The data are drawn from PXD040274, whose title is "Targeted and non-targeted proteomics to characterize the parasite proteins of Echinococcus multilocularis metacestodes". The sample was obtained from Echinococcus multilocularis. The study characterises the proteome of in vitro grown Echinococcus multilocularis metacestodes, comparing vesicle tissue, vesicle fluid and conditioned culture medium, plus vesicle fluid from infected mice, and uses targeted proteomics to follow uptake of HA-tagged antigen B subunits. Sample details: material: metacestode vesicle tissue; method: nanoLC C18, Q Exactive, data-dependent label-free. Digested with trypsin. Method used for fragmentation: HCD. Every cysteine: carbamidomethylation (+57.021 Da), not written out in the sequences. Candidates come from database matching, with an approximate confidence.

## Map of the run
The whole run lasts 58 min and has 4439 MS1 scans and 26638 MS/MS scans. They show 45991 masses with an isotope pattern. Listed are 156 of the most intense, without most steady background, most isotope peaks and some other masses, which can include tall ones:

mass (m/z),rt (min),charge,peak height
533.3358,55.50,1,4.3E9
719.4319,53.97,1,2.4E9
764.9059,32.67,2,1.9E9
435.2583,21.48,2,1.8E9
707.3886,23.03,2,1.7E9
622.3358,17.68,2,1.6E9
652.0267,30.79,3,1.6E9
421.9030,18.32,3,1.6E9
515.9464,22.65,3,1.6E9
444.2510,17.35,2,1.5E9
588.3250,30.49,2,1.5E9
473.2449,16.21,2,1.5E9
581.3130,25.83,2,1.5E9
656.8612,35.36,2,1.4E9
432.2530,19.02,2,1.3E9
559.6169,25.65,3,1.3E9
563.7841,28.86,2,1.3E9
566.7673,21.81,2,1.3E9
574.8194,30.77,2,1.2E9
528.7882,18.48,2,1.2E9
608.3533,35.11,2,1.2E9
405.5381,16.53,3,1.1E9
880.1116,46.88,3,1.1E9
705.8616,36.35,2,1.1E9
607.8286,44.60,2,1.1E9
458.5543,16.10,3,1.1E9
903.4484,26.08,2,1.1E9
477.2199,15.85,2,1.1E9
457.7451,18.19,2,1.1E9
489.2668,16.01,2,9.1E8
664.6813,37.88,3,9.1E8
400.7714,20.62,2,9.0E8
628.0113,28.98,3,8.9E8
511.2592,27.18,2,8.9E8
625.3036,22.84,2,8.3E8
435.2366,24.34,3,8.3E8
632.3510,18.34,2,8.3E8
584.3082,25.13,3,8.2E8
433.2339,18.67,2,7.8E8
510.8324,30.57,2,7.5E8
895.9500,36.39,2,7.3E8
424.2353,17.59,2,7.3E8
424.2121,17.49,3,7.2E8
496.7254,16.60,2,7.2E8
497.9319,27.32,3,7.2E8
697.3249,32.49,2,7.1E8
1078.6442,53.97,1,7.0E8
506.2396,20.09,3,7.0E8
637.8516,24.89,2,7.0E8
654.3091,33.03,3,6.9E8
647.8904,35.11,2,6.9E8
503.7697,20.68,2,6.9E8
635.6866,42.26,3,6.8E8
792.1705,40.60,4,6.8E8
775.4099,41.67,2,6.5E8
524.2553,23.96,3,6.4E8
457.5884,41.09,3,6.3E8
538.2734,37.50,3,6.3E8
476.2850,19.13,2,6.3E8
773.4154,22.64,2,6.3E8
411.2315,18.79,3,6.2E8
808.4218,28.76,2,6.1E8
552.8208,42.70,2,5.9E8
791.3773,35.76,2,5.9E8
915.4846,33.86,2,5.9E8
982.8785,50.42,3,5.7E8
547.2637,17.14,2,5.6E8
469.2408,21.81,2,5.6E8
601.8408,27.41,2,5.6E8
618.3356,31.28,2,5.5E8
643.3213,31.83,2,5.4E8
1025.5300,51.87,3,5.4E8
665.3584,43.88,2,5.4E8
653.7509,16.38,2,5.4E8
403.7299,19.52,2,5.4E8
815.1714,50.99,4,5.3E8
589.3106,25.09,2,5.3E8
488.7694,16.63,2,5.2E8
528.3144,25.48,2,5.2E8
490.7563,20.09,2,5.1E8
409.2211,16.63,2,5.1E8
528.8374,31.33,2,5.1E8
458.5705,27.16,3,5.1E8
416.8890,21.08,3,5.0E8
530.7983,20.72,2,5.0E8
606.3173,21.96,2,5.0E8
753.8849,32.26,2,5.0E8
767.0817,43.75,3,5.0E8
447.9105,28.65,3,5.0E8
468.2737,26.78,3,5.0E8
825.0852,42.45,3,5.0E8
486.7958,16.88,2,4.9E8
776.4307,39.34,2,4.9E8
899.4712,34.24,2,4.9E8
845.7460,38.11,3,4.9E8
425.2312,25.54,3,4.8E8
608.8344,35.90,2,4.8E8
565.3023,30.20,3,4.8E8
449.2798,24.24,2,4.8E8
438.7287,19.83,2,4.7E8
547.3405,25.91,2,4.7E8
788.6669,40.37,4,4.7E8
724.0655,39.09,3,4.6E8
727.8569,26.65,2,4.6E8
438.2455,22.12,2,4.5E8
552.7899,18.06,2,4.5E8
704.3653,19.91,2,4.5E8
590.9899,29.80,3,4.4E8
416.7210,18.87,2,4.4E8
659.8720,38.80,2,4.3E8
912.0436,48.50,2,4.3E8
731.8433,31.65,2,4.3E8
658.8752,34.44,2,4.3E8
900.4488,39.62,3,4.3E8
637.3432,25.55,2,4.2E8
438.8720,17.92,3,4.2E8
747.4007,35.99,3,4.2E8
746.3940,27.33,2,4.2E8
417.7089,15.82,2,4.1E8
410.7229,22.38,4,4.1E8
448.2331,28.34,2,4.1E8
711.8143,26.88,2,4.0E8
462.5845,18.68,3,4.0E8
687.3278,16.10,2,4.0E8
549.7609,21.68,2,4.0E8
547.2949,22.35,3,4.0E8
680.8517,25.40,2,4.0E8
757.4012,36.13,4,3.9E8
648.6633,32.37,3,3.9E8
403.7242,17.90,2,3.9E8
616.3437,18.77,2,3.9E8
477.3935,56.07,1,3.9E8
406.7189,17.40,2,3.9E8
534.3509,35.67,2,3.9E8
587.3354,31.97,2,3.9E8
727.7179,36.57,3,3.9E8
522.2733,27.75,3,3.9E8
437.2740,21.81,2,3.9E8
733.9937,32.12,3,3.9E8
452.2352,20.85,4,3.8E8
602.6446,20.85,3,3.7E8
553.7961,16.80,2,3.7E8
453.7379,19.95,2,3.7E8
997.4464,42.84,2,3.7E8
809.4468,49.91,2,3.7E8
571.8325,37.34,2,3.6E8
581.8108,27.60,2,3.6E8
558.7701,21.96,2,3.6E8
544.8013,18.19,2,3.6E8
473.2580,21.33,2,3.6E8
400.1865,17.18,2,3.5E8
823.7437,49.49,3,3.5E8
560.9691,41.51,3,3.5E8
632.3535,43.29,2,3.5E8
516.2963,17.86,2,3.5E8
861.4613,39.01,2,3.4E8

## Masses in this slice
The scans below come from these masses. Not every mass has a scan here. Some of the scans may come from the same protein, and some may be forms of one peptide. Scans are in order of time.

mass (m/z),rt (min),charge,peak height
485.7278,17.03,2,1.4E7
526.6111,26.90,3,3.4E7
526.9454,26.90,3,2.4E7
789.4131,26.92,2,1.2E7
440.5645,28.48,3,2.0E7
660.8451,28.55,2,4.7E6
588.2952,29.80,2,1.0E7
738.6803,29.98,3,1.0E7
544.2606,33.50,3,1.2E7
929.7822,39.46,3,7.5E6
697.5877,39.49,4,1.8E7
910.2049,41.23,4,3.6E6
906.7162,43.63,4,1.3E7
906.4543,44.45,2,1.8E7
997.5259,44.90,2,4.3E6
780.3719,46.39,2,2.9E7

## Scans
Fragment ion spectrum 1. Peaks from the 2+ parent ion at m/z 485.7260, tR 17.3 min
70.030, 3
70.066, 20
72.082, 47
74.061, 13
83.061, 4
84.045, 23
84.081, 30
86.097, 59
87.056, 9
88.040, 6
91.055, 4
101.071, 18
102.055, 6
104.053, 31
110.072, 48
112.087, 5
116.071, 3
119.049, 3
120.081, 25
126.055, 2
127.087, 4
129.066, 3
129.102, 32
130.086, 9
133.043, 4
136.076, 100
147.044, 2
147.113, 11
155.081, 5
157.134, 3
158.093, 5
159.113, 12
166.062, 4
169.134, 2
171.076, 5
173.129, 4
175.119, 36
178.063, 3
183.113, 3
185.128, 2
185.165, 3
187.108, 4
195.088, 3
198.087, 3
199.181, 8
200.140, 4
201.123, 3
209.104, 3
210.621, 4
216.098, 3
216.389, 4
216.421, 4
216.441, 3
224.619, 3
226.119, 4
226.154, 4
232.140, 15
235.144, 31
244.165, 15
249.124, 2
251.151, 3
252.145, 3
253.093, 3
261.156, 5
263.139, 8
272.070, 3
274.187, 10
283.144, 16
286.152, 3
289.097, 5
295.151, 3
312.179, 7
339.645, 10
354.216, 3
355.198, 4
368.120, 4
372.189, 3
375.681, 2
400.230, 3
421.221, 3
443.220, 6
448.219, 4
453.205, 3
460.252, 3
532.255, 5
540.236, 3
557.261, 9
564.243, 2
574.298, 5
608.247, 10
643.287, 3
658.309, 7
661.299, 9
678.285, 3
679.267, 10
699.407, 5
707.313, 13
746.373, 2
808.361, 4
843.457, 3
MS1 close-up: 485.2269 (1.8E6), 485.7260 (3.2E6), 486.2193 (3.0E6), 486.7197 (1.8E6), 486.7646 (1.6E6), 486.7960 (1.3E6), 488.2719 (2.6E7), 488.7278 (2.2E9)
Ranked matches:
1) YVVCTDGR selected as M+1 (prob. 0.50)
2) something unlisted (prob. 0.50)
Source protein: TonB box domain containing protein (EmuJ_001158400, A0A068YGR0), if the peptide is right
Peak annotations: Y immonium (136.08); V immonium (72.08); y1 (175.12); a2 (235.14); y2 (232.14); y6 (707.31); T immonium (74.06); y5 (608.25); b2 (263.14); D immonium (88.04); y1-NH3 (158.09); R-NH3 immonium (112.09); C(cam) immonium (133.04); y4 (448.22); y4-NH3++ (216.10)

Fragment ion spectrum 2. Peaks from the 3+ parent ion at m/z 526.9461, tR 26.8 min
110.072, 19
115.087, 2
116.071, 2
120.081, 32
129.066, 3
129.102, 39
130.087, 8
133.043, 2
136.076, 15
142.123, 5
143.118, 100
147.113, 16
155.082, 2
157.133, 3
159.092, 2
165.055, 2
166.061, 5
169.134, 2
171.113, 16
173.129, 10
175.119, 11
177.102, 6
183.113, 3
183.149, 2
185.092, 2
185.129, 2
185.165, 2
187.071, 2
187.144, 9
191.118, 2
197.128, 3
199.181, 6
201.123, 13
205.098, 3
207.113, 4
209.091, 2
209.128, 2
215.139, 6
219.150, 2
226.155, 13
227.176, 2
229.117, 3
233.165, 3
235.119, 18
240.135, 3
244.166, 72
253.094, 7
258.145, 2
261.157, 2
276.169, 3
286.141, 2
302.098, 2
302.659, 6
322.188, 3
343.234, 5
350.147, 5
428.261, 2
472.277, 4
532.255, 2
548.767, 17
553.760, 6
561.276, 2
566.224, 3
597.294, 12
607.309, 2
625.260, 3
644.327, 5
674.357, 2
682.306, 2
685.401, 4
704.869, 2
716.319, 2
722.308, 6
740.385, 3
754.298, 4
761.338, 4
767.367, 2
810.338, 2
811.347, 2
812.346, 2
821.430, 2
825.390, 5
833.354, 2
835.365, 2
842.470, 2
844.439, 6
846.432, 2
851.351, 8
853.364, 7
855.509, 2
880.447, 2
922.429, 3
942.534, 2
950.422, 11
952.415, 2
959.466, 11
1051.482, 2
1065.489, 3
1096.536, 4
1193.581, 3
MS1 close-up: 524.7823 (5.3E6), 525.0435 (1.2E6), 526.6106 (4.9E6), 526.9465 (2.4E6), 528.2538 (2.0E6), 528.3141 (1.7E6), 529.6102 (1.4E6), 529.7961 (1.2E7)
Ranked matches:
1) GIITPHDSLGDEVPK selected as M+1 (prob. 0.99)
Source protein: TonB box domain containing protein (EmuJ_001158400, A0A068YGR0)
Peak annotations: a2 (143.12); y2 (244.17); y1-H2O (129.10); H immonium (110.07); internal PH (235.12); y10++ (548.77); b2 (171.11); y1 (147.11); y2-H2O (226.16); internal SL (201.12); y11++ (597.29); y9 (959.47); internal SL-CO (173.13); internal IT-CO (187.14); y1-NH3 (130.09); internal HD (253.09); y8 (844.44); internal IT (215.14); internal II-CO (199.18); y6 (644.33); internal PHD (350.15); y3 (343.23); y4 (472.28); y10 (1096.54); internal VP (197.13); internal EV (229.12); internal SLG-H2O (240.14); y11 (1193.58); y7-NH3 (740.39); internal SL-H2O (183.11); internal VP-CO (169.13); internal II (227.18); internal SLG (258.15); internal LGD (286.14); internal GDE (302.10)

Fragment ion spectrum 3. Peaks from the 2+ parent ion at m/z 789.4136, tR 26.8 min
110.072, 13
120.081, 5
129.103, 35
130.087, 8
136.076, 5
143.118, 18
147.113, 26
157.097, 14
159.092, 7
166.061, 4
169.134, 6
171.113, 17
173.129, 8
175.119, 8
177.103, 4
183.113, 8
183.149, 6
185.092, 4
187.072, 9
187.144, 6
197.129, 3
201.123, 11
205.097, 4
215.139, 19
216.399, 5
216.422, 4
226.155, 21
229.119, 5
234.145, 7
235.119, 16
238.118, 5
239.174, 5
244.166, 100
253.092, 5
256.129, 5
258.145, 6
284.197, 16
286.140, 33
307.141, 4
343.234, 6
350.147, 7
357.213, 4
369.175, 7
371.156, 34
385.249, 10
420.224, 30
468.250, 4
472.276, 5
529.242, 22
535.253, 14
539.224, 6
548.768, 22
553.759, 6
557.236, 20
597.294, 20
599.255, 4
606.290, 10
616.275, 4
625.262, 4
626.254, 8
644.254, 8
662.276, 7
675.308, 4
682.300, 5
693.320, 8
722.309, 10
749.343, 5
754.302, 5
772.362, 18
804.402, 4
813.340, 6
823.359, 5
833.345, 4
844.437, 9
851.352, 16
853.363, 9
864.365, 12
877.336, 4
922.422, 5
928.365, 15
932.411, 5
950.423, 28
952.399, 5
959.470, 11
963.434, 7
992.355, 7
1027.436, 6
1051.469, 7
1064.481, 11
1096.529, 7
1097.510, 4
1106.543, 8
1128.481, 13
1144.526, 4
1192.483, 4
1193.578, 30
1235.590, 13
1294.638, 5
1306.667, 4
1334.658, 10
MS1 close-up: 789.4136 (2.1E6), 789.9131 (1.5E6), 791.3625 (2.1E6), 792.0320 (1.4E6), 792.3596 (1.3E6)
Ranked matches:
1) GIITPHDSLGDEVPK (prob. 0.99)
Source protein: TonB box domain containing protein (EmuJ_001158400, A0A068YGR0)
Peak annotations: y2 (244.17); y1-H2O (129.10); internal LGD (286.14); y11 (1193.58); y1 (147.11); y10++ (548.77); y2-H2O (226.16); y11++ (597.29); a2 (143.12); b2 (171.11); b3 (284.20); H immonium (110.07); b12 (1235.59); y9 (959.47); b13 (1334.66); y8 (844.44); b11 (1106.54); y1-NH3 (130.09); internal PHD (350.15); y10 (1096.53); internal SLG (258.15); y3 (343.23); y12 (1294.64); y4 (472.28); a13 (1306.67)

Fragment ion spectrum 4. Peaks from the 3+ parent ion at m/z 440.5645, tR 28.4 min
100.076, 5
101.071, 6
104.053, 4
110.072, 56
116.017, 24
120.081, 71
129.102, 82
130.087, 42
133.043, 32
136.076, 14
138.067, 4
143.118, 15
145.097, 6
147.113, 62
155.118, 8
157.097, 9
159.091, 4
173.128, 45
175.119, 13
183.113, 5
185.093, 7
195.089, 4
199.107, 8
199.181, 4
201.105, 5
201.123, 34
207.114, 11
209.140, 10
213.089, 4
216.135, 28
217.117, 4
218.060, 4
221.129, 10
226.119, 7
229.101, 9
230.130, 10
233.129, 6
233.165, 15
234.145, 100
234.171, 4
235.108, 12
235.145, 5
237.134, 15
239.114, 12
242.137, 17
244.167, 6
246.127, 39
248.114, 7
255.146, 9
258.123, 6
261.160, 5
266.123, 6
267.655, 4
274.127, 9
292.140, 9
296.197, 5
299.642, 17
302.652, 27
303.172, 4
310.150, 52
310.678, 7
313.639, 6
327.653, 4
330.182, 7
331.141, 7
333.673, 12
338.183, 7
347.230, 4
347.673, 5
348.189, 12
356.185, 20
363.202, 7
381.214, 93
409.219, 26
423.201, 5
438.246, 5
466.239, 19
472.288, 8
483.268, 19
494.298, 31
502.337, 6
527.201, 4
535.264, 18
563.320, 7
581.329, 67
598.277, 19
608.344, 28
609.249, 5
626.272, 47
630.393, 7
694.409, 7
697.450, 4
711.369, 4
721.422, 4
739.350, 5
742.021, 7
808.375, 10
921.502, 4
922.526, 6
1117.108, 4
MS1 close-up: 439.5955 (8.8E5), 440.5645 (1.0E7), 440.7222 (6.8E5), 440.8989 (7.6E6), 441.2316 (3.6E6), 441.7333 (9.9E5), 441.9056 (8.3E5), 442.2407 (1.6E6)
Ranked matches:
1) ATHVGCLSLFSK (prob. 0.99)
Source protein: TonB box domain containing protein (EmuJ_001158400, A0A068YGR0)
Peak annotations: y2 (234.15); y3 (381.21); y1-H2O (129.10); F immonium (120.08); y5 (581.33); y1 (147.11); H immonium (110.07); b3 (310.15); b6 (626.27); internal LS-CO (173.13); y1-NH3 (130.09); internal LS (201.12); C(cam) immonium (133.04); y4 (494.30); y2-H2O (216.14); b4 (409.22); a6 (598.28); b5 (466.24); internal HV (237.13); internal LF-CO (233.17); internal TH (239.11); internal SLF (348.19); internal FS (235.11); internal FS-CO (207.11); b8-H2O (808.38); internal HV-CO (209.14); b3-H2O (292.14); internal VG (157.10); internal SLF-H2O (330.18); internal THV (338.18); y3-H2O (363.20); y6 (694.41); y5-H2O (563.32); internal GCL (331.14); a2 (145.10); b6++ (313.64); internal LF (261.16); internal LS-H2O (183.11); a5 (438.25); b7 (739.35); y2-NH3 (217.12); internal GC (218.06)

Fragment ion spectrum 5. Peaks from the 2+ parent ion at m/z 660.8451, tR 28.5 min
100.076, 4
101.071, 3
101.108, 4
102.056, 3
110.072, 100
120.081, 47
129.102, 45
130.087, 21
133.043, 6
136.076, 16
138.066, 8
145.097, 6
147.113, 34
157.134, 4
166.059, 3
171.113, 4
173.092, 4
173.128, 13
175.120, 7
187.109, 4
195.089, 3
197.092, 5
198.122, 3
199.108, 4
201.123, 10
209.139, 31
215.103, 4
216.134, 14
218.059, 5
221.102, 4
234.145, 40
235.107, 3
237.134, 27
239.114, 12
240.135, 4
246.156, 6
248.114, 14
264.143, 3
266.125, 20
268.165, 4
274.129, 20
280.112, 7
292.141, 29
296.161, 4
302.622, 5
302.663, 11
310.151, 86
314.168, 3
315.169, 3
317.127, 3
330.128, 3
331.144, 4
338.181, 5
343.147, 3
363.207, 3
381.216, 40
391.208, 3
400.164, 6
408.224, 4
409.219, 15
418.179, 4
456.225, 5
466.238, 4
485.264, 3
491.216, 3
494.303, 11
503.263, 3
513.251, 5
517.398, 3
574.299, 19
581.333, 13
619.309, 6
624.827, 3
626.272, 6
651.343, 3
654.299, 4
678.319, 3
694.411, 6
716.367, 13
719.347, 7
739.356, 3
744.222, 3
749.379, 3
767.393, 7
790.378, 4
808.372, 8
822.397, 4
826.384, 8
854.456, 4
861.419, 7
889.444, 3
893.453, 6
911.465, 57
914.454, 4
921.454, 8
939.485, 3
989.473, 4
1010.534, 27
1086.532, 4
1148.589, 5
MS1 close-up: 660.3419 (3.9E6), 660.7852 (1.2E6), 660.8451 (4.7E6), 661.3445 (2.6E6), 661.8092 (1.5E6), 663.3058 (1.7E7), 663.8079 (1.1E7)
Ranked matches:
1) ATHVGCLSLFSK selected as M+1 (prob. 0.99)
Source protein: TonB box domain containing protein (EmuJ_001158400, A0A068YGR0)
Peak annotations: H immonium (110.07); b3 (310.15); y8 (911.47); F immonium (120.08); y1-H2O (129.10); y3 (381.22); y2 (234.15); y1 (147.11); internal HV-CO (209.14); b3-H2O (292.14); internal HV (237.13); y9 (1010.53); y1-NH3 (130.09); y10++ (574.30); b4 (409.22); y2-H2O (216.13); internal LS-CO (173.13); y5 (581.33); internal TH (239.11); y4 (494.30); internal LS (201.12); b8-H2O (808.37); b8 (826.38); b9-H2O (921.45); y6 (694.41); b6 (626.27); y8-H2O (893.45); a2 (145.10); C(cam) immonium (133.04); internal GC (218.06); internal THV (338.18); y7 (854.46); internal GCL (331.14); b5 (466.24); internal TH-H2O (221.10); b10 (1086.53); b2 (173.09); K immonium (101.11); b9 (939.49); y3-H2O (363.21); internal FS (235.11); b7 (739.36); b4-H2O (391.21); p-H2O++ (651.34); y11++ (624.83); internal VGC (317.13)

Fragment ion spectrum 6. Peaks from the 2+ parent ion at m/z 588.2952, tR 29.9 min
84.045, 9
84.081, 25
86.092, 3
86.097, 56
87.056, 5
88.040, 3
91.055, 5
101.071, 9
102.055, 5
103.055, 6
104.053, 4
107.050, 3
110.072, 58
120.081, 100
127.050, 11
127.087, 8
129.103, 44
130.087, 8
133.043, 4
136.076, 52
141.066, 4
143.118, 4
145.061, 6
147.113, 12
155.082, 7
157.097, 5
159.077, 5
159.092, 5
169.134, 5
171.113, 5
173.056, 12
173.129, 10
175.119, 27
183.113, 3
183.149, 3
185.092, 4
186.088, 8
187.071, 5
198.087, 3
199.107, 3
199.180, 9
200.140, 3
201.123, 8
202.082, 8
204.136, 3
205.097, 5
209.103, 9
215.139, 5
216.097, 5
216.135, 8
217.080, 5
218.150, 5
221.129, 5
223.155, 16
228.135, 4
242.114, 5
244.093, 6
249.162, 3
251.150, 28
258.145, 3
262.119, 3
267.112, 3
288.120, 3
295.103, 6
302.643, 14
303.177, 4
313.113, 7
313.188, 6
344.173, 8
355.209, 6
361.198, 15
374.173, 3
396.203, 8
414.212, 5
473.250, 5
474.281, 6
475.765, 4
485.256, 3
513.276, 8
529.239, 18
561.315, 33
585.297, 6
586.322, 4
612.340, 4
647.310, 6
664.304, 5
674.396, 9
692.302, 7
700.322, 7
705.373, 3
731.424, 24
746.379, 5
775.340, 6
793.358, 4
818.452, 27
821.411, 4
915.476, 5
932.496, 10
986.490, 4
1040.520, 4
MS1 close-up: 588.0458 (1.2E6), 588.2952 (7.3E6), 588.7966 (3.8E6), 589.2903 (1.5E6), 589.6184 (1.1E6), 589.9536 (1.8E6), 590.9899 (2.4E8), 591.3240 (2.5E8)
Ranked matches:
1) GDANSGLSIWR (prob. 0.99)
Source protein: TonB box domain containing protein (EmuJ_001158400, A0A068YGR0)
Peak annotations: L/I immonium (86.10); y4 (561.32); y7 (818.45); y1 (175.12); y6 (731.42); y2 (361.20); b2 (173.06); y8 (932.50); y5 (674.40); y2-NH3 (344.17); y3 (474.28); b3 (244.09); a2 (145.06); y8-NH3 (915.48); N immonium (87.06); a3 (216.10); W immonium (159.09); D immonium (88.04); internal SGL (258.15)

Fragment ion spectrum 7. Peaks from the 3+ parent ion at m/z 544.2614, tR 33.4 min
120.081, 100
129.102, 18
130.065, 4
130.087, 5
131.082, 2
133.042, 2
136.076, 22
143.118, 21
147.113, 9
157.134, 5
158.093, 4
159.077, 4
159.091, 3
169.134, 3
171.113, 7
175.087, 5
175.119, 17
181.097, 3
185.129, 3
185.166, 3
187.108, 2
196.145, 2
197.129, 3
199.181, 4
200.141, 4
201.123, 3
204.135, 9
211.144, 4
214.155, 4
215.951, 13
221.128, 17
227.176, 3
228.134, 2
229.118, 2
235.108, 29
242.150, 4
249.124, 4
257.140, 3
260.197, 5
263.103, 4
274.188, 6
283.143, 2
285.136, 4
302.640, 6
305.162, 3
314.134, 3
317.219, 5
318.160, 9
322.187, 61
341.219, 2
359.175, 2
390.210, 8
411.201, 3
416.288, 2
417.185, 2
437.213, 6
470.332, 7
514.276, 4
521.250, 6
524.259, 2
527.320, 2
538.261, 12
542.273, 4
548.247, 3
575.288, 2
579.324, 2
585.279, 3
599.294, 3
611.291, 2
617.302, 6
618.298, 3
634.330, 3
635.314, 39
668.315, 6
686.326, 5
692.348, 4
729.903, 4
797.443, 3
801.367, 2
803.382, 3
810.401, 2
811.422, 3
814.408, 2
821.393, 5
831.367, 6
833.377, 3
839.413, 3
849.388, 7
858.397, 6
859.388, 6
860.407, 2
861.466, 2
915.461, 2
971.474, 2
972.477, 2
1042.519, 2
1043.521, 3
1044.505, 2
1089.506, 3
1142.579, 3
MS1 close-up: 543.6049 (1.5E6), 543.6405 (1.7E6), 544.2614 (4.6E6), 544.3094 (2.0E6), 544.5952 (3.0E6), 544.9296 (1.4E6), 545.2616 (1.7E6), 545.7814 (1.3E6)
Ranked matches:
1) TGVFHGSYFPTDFR (prob. 0.99)
Source protein: TonB box domain containing protein (EmuJ_001158400, A0A068YGR0)
Peak annotations: F immonium (120.08); y2 (322.19); y5 (635.31); internal DF-CO (235.11); Y immonium (136.08); y1 (175.12); y4 (538.26); y5++ (318.16); b8 (849.39); y5-H2O (617.30); y3 (437.21); b7-H2O (668.32); a8 (821.39); b7 (686.33); b2 (159.08); internal FH (285.14); internal DF (263.10); b5 (542.27); y1-NH3 (158.09); a5 (514.28); y2-NH3 (305.16); internal PTD (314.13); b6 (599.29); internal FH-CO (257.14); y9 (1089.51); a2 (131.08); b5-H2O (524.26)
Likely co-fragmented peptide: GLGTREEDIIQVIGK [z=3] - y1 (147.11); b2 (171.11); y2 (204.14); b3 (228.13); y3 (317.22); y4 (416.29); b8 (858.40); b9 (971.47)

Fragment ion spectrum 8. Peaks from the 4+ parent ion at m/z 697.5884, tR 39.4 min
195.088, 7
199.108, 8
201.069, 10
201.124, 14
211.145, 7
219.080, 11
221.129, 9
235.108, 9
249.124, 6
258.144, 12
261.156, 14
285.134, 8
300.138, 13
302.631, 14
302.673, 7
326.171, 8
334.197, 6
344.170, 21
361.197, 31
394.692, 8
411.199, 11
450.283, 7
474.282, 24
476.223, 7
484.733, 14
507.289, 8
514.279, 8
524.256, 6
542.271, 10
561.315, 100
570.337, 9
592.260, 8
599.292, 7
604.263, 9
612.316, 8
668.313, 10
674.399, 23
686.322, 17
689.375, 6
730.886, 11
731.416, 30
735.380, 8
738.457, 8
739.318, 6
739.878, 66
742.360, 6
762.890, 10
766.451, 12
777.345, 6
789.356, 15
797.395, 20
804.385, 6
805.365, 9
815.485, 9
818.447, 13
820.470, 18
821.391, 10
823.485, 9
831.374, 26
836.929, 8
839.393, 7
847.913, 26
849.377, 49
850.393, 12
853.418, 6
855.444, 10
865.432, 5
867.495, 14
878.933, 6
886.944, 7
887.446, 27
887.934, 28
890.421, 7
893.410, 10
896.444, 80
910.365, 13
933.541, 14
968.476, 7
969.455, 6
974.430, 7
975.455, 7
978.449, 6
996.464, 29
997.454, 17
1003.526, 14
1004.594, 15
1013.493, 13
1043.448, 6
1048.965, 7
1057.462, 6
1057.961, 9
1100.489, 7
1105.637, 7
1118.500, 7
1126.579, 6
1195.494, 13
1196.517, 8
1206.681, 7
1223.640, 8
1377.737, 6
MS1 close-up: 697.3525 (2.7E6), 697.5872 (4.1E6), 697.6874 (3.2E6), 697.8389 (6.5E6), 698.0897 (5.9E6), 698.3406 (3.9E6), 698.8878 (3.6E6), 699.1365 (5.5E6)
Compared with scan 7, the neutral mass is about 1156.56 Da heavier. Shared peaks include scan 7's b5, b6, b7 and b8. Moved by the same mass, divided by the ion's charge: scan 7's y5++ to 896.44 (y16++ here).
Ranked matches:
1) TGVFHGSYFPTDFRGDANSGLSIWR (prob. 0.99)
Source protein: TonB box domain containing protein (EmuJ_001158400, A0A068YGR0)
Peak annotations: y4 (561.32); y16++ (896.44); y13++ (739.88); b8 (849.38); y2 (361.20); y6 (731.42); b9 (996.46); y16-NH3++ (887.93); y16-H2O++ (887.45); b8-H2O (831.37); y15++ (847.91); y3 (474.28); y5 (674.40); y2-NH3 (344.17); y14++ (797.40); b7 (686.32); internal LS (201.12); y9 (1003.53); y7 (818.45); b3 (258.14); y13-H2O++ (730.89); b5 (542.27); b7-H2O (668.31); a8 (821.39); b20++ M+1 (1057.96); internal FH (285.13); a5 (514.28); internal PT (199.11); internal HG (195.09); b6 (599.29); b20-NH3++ (1048.97); y15-NH3++ (839.39); internal DFRG (476.22); b20++ (1057.46); b9-H2O (978.45); b5-H2O (524.26)

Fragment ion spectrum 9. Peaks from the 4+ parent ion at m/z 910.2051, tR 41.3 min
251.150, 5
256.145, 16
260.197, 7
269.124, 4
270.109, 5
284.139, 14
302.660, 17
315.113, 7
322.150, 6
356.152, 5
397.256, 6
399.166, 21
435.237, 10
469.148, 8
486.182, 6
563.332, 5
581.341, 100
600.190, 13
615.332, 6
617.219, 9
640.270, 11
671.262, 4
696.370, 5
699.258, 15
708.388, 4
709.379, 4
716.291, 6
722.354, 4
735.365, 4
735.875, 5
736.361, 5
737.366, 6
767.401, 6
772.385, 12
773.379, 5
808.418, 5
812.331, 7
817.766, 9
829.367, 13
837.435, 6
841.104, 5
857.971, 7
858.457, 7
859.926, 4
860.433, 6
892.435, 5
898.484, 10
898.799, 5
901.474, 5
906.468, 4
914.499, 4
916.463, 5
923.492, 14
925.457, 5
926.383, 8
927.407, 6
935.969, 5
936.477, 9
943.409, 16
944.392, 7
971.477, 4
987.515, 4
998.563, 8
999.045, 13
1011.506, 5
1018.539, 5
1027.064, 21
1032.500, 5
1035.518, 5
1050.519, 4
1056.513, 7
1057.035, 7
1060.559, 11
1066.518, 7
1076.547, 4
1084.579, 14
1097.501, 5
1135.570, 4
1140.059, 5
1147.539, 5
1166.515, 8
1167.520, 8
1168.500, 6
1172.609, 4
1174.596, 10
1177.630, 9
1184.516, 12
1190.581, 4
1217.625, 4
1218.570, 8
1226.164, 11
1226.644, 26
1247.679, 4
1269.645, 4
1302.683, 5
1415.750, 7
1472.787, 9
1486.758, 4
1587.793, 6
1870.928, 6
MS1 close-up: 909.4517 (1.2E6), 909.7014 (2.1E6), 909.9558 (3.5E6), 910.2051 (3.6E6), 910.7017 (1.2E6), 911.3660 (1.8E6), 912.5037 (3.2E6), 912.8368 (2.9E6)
Ranked matches:
1) GPCGNMVINPGSPWDGPALVEALKNHGVADPSHIK selected as M+3 (prob. 0.99)
Source protein: TonB box domain containing protein (EmuJ_001158400, A0A068YGR0)
Peak annotations: y5 (581.34); internal PWD (399.17); y20++ (1027.06); b9 (943.41); internal PW-CO (256.15); b7-NH3 (699.26); y21++ (1084.58); y9 (923.49); internal PW (284.14); b8 (829.37); b6-NH3 (600.19); b12 (1184.52); internal PGSPWD (640.27); y10 (1060.56); y23++ (1226.16); y11 (1174.60); internal PSHI (435.24); b6 (617.22); y22++ (1177.63); y23+++ (817.77); b9-NH3 (926.38); y19++ (998.56); b5-NH3 (469.15); b12-H2O M+1 (1167.52); b12-H2O (1166.52); b3 (315.11); y16++ (857.97); b8-NH3 (812.33); y13 (1415.75); y2 (260.20); y7 (767.40); b7 (716.29); internal PSH (322.15); y3 (397.26); b5 (486.18); y5-H2O (563.33); y12 (1302.68); y15++ (808.42); internal HI (251.15); y6 (696.37); b11 (1097.50); internal DGP (270.11); y20-NH3++ (1018.54); y23-NH3++ (1217.63); y24++ (1269.65); y13++ (708.39); y17++ (914.50); y9-NH3 (906.47); internal NPG (269.12)

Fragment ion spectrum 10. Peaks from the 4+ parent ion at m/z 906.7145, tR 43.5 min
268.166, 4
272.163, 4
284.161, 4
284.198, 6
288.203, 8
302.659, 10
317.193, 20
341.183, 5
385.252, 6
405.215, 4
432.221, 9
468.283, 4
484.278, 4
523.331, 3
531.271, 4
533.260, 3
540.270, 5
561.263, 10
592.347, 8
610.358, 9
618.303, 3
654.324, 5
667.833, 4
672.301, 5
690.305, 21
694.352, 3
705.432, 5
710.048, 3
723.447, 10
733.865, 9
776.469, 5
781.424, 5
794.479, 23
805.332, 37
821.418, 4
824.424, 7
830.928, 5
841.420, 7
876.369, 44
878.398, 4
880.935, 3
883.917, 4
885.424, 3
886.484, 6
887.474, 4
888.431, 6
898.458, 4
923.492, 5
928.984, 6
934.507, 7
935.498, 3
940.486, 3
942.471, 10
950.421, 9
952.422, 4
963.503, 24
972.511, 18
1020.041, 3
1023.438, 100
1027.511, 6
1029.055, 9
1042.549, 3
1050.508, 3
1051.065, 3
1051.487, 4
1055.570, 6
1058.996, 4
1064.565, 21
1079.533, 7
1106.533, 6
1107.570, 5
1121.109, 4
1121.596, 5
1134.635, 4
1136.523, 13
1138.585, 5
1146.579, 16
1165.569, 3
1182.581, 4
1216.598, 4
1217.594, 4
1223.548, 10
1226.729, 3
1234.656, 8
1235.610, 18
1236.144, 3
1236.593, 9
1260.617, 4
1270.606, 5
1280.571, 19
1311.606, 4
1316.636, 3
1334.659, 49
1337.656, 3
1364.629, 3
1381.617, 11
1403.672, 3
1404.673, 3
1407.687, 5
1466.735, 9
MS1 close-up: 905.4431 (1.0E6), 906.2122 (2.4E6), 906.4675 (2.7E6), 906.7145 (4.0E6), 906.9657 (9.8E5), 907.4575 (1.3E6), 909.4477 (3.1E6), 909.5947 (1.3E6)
Ranked matches:
1) GIITPHDSLGDEVPKTPVSIAITGSIFADEEDAAR selected as M+2 (prob. 0.99)
Source protein: TonB box domain containing protein (EmuJ_001158400, A0A068YGR0)
Peak annotations: y9 (1023.44); b13 (1334.66); y8 (876.37); y7 (805.33); y28+++ (963.50); y6 (690.31); b21++ (1064.57); y3 (317.19); y12 (1280.57); b12 (1235.61); b19++ (972.51); y10 (1136.52); y13 (1381.62); y11 (1223.55); y5 (561.26); internal PKTPVS (610.36); y4 (432.22); b20++ (1029.06); b25-H2O++ (1234.66); b9 (934.51); b21-H2O++ (1055.57); b11 (1106.53); b18++ (928.98); b4 (385.25); b3 (284.20); y6-H2O (672.30); b23+++ (781.42); b16++ (830.93); b12-H2O (1217.59); b8 (821.42); b22++ (1121.11); internal SIA (272.16); internal PVSIA (468.28); b13++ (667.83); internal PVS (284.16); internal GSIF (405.22); b20-H2O++ (1020.04); b21+++ (710.05); b12++ (618.30); b13-H2O (1316.64)

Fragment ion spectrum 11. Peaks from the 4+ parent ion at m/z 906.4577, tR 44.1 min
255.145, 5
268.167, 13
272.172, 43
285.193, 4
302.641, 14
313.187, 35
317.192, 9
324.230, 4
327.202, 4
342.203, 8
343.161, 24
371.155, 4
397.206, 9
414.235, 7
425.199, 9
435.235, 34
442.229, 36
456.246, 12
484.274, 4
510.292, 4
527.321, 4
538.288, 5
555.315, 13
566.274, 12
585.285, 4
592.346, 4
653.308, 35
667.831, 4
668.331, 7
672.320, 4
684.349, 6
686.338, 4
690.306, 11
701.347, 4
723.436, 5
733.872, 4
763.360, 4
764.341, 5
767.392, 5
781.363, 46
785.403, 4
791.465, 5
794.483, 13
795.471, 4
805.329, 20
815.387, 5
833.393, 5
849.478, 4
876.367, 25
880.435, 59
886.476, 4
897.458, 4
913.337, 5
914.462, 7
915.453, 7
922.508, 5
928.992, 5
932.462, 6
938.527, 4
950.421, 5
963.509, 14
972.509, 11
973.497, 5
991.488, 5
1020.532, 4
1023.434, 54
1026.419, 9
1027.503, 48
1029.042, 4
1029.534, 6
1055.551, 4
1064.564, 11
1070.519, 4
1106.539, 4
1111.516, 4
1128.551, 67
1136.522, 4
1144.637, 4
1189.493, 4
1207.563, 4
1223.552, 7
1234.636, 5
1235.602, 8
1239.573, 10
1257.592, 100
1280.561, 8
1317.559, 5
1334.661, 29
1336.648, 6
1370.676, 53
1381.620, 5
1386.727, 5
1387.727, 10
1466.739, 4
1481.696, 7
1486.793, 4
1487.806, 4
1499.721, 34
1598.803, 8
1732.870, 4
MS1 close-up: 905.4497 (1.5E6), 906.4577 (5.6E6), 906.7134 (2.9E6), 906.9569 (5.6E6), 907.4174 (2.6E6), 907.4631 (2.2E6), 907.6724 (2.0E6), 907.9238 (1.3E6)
Ranked matches:
1) GIITPHDSLGDEVPKTPVSIAITGSIFADEEDAAR selected as M+1 (prob. 0.90)
Source protein: TonB box domain containing protein (EmuJ_001158400, A0A068YGR0)
Peak annotations: y9 (1023.43); b13 (1334.66); y8 (876.37); y7 (805.33); b19-H2O++ (963.51); y6 (690.31); b21++ (1064.56); b19++ (972.51); y3 (317.19); b12 (1235.60); y12 (1280.56); b13++ M+1 (668.33); y11 (1223.55); y13 (1381.62); b25-H2O++ (1234.64); b18++ (928.99); b10-H2O (973.50); b11 (1106.54); b13++ (667.83); y10 (1136.52); b20++ (1029.04); internal PKT (327.20); b21-H2O++ (1055.55); b20-NH3++ (1020.53)

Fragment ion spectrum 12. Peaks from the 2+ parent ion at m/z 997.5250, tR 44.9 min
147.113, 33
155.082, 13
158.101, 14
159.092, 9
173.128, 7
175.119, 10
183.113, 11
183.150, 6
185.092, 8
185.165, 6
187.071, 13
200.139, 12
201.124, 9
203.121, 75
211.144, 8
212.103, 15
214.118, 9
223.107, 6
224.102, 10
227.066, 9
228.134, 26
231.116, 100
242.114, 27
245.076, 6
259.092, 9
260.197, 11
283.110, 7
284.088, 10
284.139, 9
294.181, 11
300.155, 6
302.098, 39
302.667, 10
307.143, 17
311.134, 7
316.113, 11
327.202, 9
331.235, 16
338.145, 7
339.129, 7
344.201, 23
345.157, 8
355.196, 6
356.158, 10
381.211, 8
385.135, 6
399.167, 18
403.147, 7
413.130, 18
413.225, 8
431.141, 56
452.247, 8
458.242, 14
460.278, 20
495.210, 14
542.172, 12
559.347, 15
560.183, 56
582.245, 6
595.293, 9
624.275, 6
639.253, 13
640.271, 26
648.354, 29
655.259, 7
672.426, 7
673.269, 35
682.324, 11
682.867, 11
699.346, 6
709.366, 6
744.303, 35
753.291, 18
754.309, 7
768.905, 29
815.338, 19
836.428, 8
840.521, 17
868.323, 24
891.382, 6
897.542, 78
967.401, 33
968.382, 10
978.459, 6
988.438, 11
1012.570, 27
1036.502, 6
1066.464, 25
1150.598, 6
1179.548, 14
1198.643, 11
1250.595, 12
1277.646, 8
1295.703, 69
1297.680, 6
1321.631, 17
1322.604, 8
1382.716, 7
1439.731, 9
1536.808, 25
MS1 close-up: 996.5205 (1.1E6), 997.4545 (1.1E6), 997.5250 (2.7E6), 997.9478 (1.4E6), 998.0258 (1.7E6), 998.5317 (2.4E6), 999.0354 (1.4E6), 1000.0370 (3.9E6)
Ranked matches:
1) MVINPGSPWDGPALVEALK (prob. 0.99)
Source protein: TonB box domain containing protein (EmuJ_001158400, A0A068YGR0)
Peak annotations: b2 (231.12); y9 (897.54); a2 (203.12); y12 (1295.70); y1 (147.11); y12++ (648.35); y15++ (768.91); y10 (1012.57); internal PGS (242.11); internal PGSPWD (640.27); internal IN (228.13); y15 (1536.81); b3 (344.20); y4 (460.28); internal PWD (399.17); y8 (840.52); y3 (331.24); internal NP (212.10); y5 (559.35); b4 (458.24); internal PG (155.08); internal IN-CO (200.14); y2 (260.20); y13-H2O++ (682.87); y11 (1198.64); b7-NH3 (682.32); internal PGS-H2O (224.10); internal NPGS (356.16); W immonium (159.09); internal VIN (327.20); b6-NH3 (595.29); internal PW (284.14); internal SP (185.09); y6 (672.43); b7 (699.35); internal VEA (300.16); internal PWDGPA (624.28)

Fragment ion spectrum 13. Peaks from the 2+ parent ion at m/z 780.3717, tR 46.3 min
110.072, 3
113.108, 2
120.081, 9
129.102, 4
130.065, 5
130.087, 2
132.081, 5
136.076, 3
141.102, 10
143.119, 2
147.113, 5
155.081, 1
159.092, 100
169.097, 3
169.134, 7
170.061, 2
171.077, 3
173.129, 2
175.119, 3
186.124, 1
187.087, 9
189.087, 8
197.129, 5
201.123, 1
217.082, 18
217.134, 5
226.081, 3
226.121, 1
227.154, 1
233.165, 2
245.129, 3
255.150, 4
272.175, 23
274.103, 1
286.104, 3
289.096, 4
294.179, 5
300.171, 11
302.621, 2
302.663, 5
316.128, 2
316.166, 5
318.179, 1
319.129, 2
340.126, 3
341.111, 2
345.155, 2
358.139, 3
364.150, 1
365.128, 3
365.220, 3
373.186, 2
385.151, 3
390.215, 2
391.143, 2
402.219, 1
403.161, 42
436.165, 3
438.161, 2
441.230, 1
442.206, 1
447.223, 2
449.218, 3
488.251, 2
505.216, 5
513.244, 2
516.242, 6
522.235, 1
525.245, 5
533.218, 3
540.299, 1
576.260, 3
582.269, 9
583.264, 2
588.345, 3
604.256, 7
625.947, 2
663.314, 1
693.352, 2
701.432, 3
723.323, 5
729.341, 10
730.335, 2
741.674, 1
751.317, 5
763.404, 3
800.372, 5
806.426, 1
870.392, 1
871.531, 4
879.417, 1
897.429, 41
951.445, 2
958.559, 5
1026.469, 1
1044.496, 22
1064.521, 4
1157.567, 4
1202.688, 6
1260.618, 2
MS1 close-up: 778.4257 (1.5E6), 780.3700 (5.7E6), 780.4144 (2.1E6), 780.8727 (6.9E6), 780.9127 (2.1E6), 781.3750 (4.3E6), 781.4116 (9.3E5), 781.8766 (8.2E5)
Ranked matches:
1) SEWIFPAFGCAFK (prob. 0.99)
Source protein: TonB box domain containing protein (EmuJ_001158400, A0A068YGR0)
Peak annotations: W immonium (159.09); b3 (403.16); y8 (897.43); internal WI-CO (272.18); y9 (1044.50); b2 (217.08); internal WI (300.17); y6 (729.34); internal PA-CO (141.10); F immonium (120.08); y5 (582.27); a2 (189.09); internal PAFGCA (604.26); b4 (516.24); internal FPA (316.17); y4 (525.25); y2 (294.18); y7 (800.37); internal FP-CO (217.13); y1 (147.11); y1-H2O (129.10); internal GCA (289.10); internal PA (169.10); internal PAFGC (533.22); y3 (365.22); b3-H2O (385.15); internal FGC (365.13); internal AFGC (436.17); y8++ (449.22); internal FP (245.13); a4 (488.25); internal PAFG (373.19); internal EW (316.13); y1-NH3 (130.09); b5 (663.31)

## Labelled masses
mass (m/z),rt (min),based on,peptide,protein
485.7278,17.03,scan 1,YVVCTDGR selected as M+1 (uncertain),"TonB box domain containing protein (A0A068YGR0), if the peptide is right"
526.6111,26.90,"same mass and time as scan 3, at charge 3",GIITPHDSLGDEVPK,TonB box domain containing protein (A0A068YGR0)
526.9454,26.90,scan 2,GIITPHDSLGDEVPK selected as M+1,TonB box domain containing protein (A0A068YGR0)
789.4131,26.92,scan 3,GIITPHDSLGDEVPK,TonB box domain containing protein (A0A068YGR0)
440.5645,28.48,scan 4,ATHVGCLSLFSK,TonB box domain containing protein (A0A068YGR0)
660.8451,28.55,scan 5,ATHVGCLSLFSK selected as M+1,TonB box domain containing protein (A0A068YGR0)
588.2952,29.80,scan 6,GDANSGLSIWR,TonB box domain containing protein (A0A068YGR0)
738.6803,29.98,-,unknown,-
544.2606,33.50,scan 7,TGVFHGSYFPTDFR,TonB box domain containing protein (A0A068YGR0)
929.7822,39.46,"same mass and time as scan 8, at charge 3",TGVFHGSYFPTDFRGDANSGLSIWR,TonB box domain containing protein (A0A068YGR0)
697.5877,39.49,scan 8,TGVFHGSYFPTDFRGDANSGLSIWR,TonB box domain containing protein (A0A068YGR0)
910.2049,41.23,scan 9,GPCGNMVINPGSPWDGPALVEALKNHGVADPSHIK selected as M+3,TonB box domain containing protein (A0A068YGR0)
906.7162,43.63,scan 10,GIITPHDSLGDEVPKTPVSIAITGSIFADEEDAAR selected as M+2,TonB box domain containing protein (A0A068YGR0)
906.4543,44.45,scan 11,GIITPHDSLGDEVPKTPVSIAITGSIFADEEDAAR selected as M+1,TonB box domain containing protein (A0A068YGR0)
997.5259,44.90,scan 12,MVINPGSPWDGPALVEALK,TonB box domain containing protein (A0A068YGR0)
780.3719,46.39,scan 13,SEWIFPAFGCAFK,TonB box domain containing protein (A0A068YGR0)

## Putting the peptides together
- Scans 2, 3, 4, 5, 6, 7, 8, 9, 10, 11, 12 and 13: 9 peptides of TonB box domain containing protein (EmuJ_001158400, A0A068YGR0). These scans cover residues 56-90, 99-110, 164-223 and 233-245 of its 259 residues. Scan 1 may belong here too.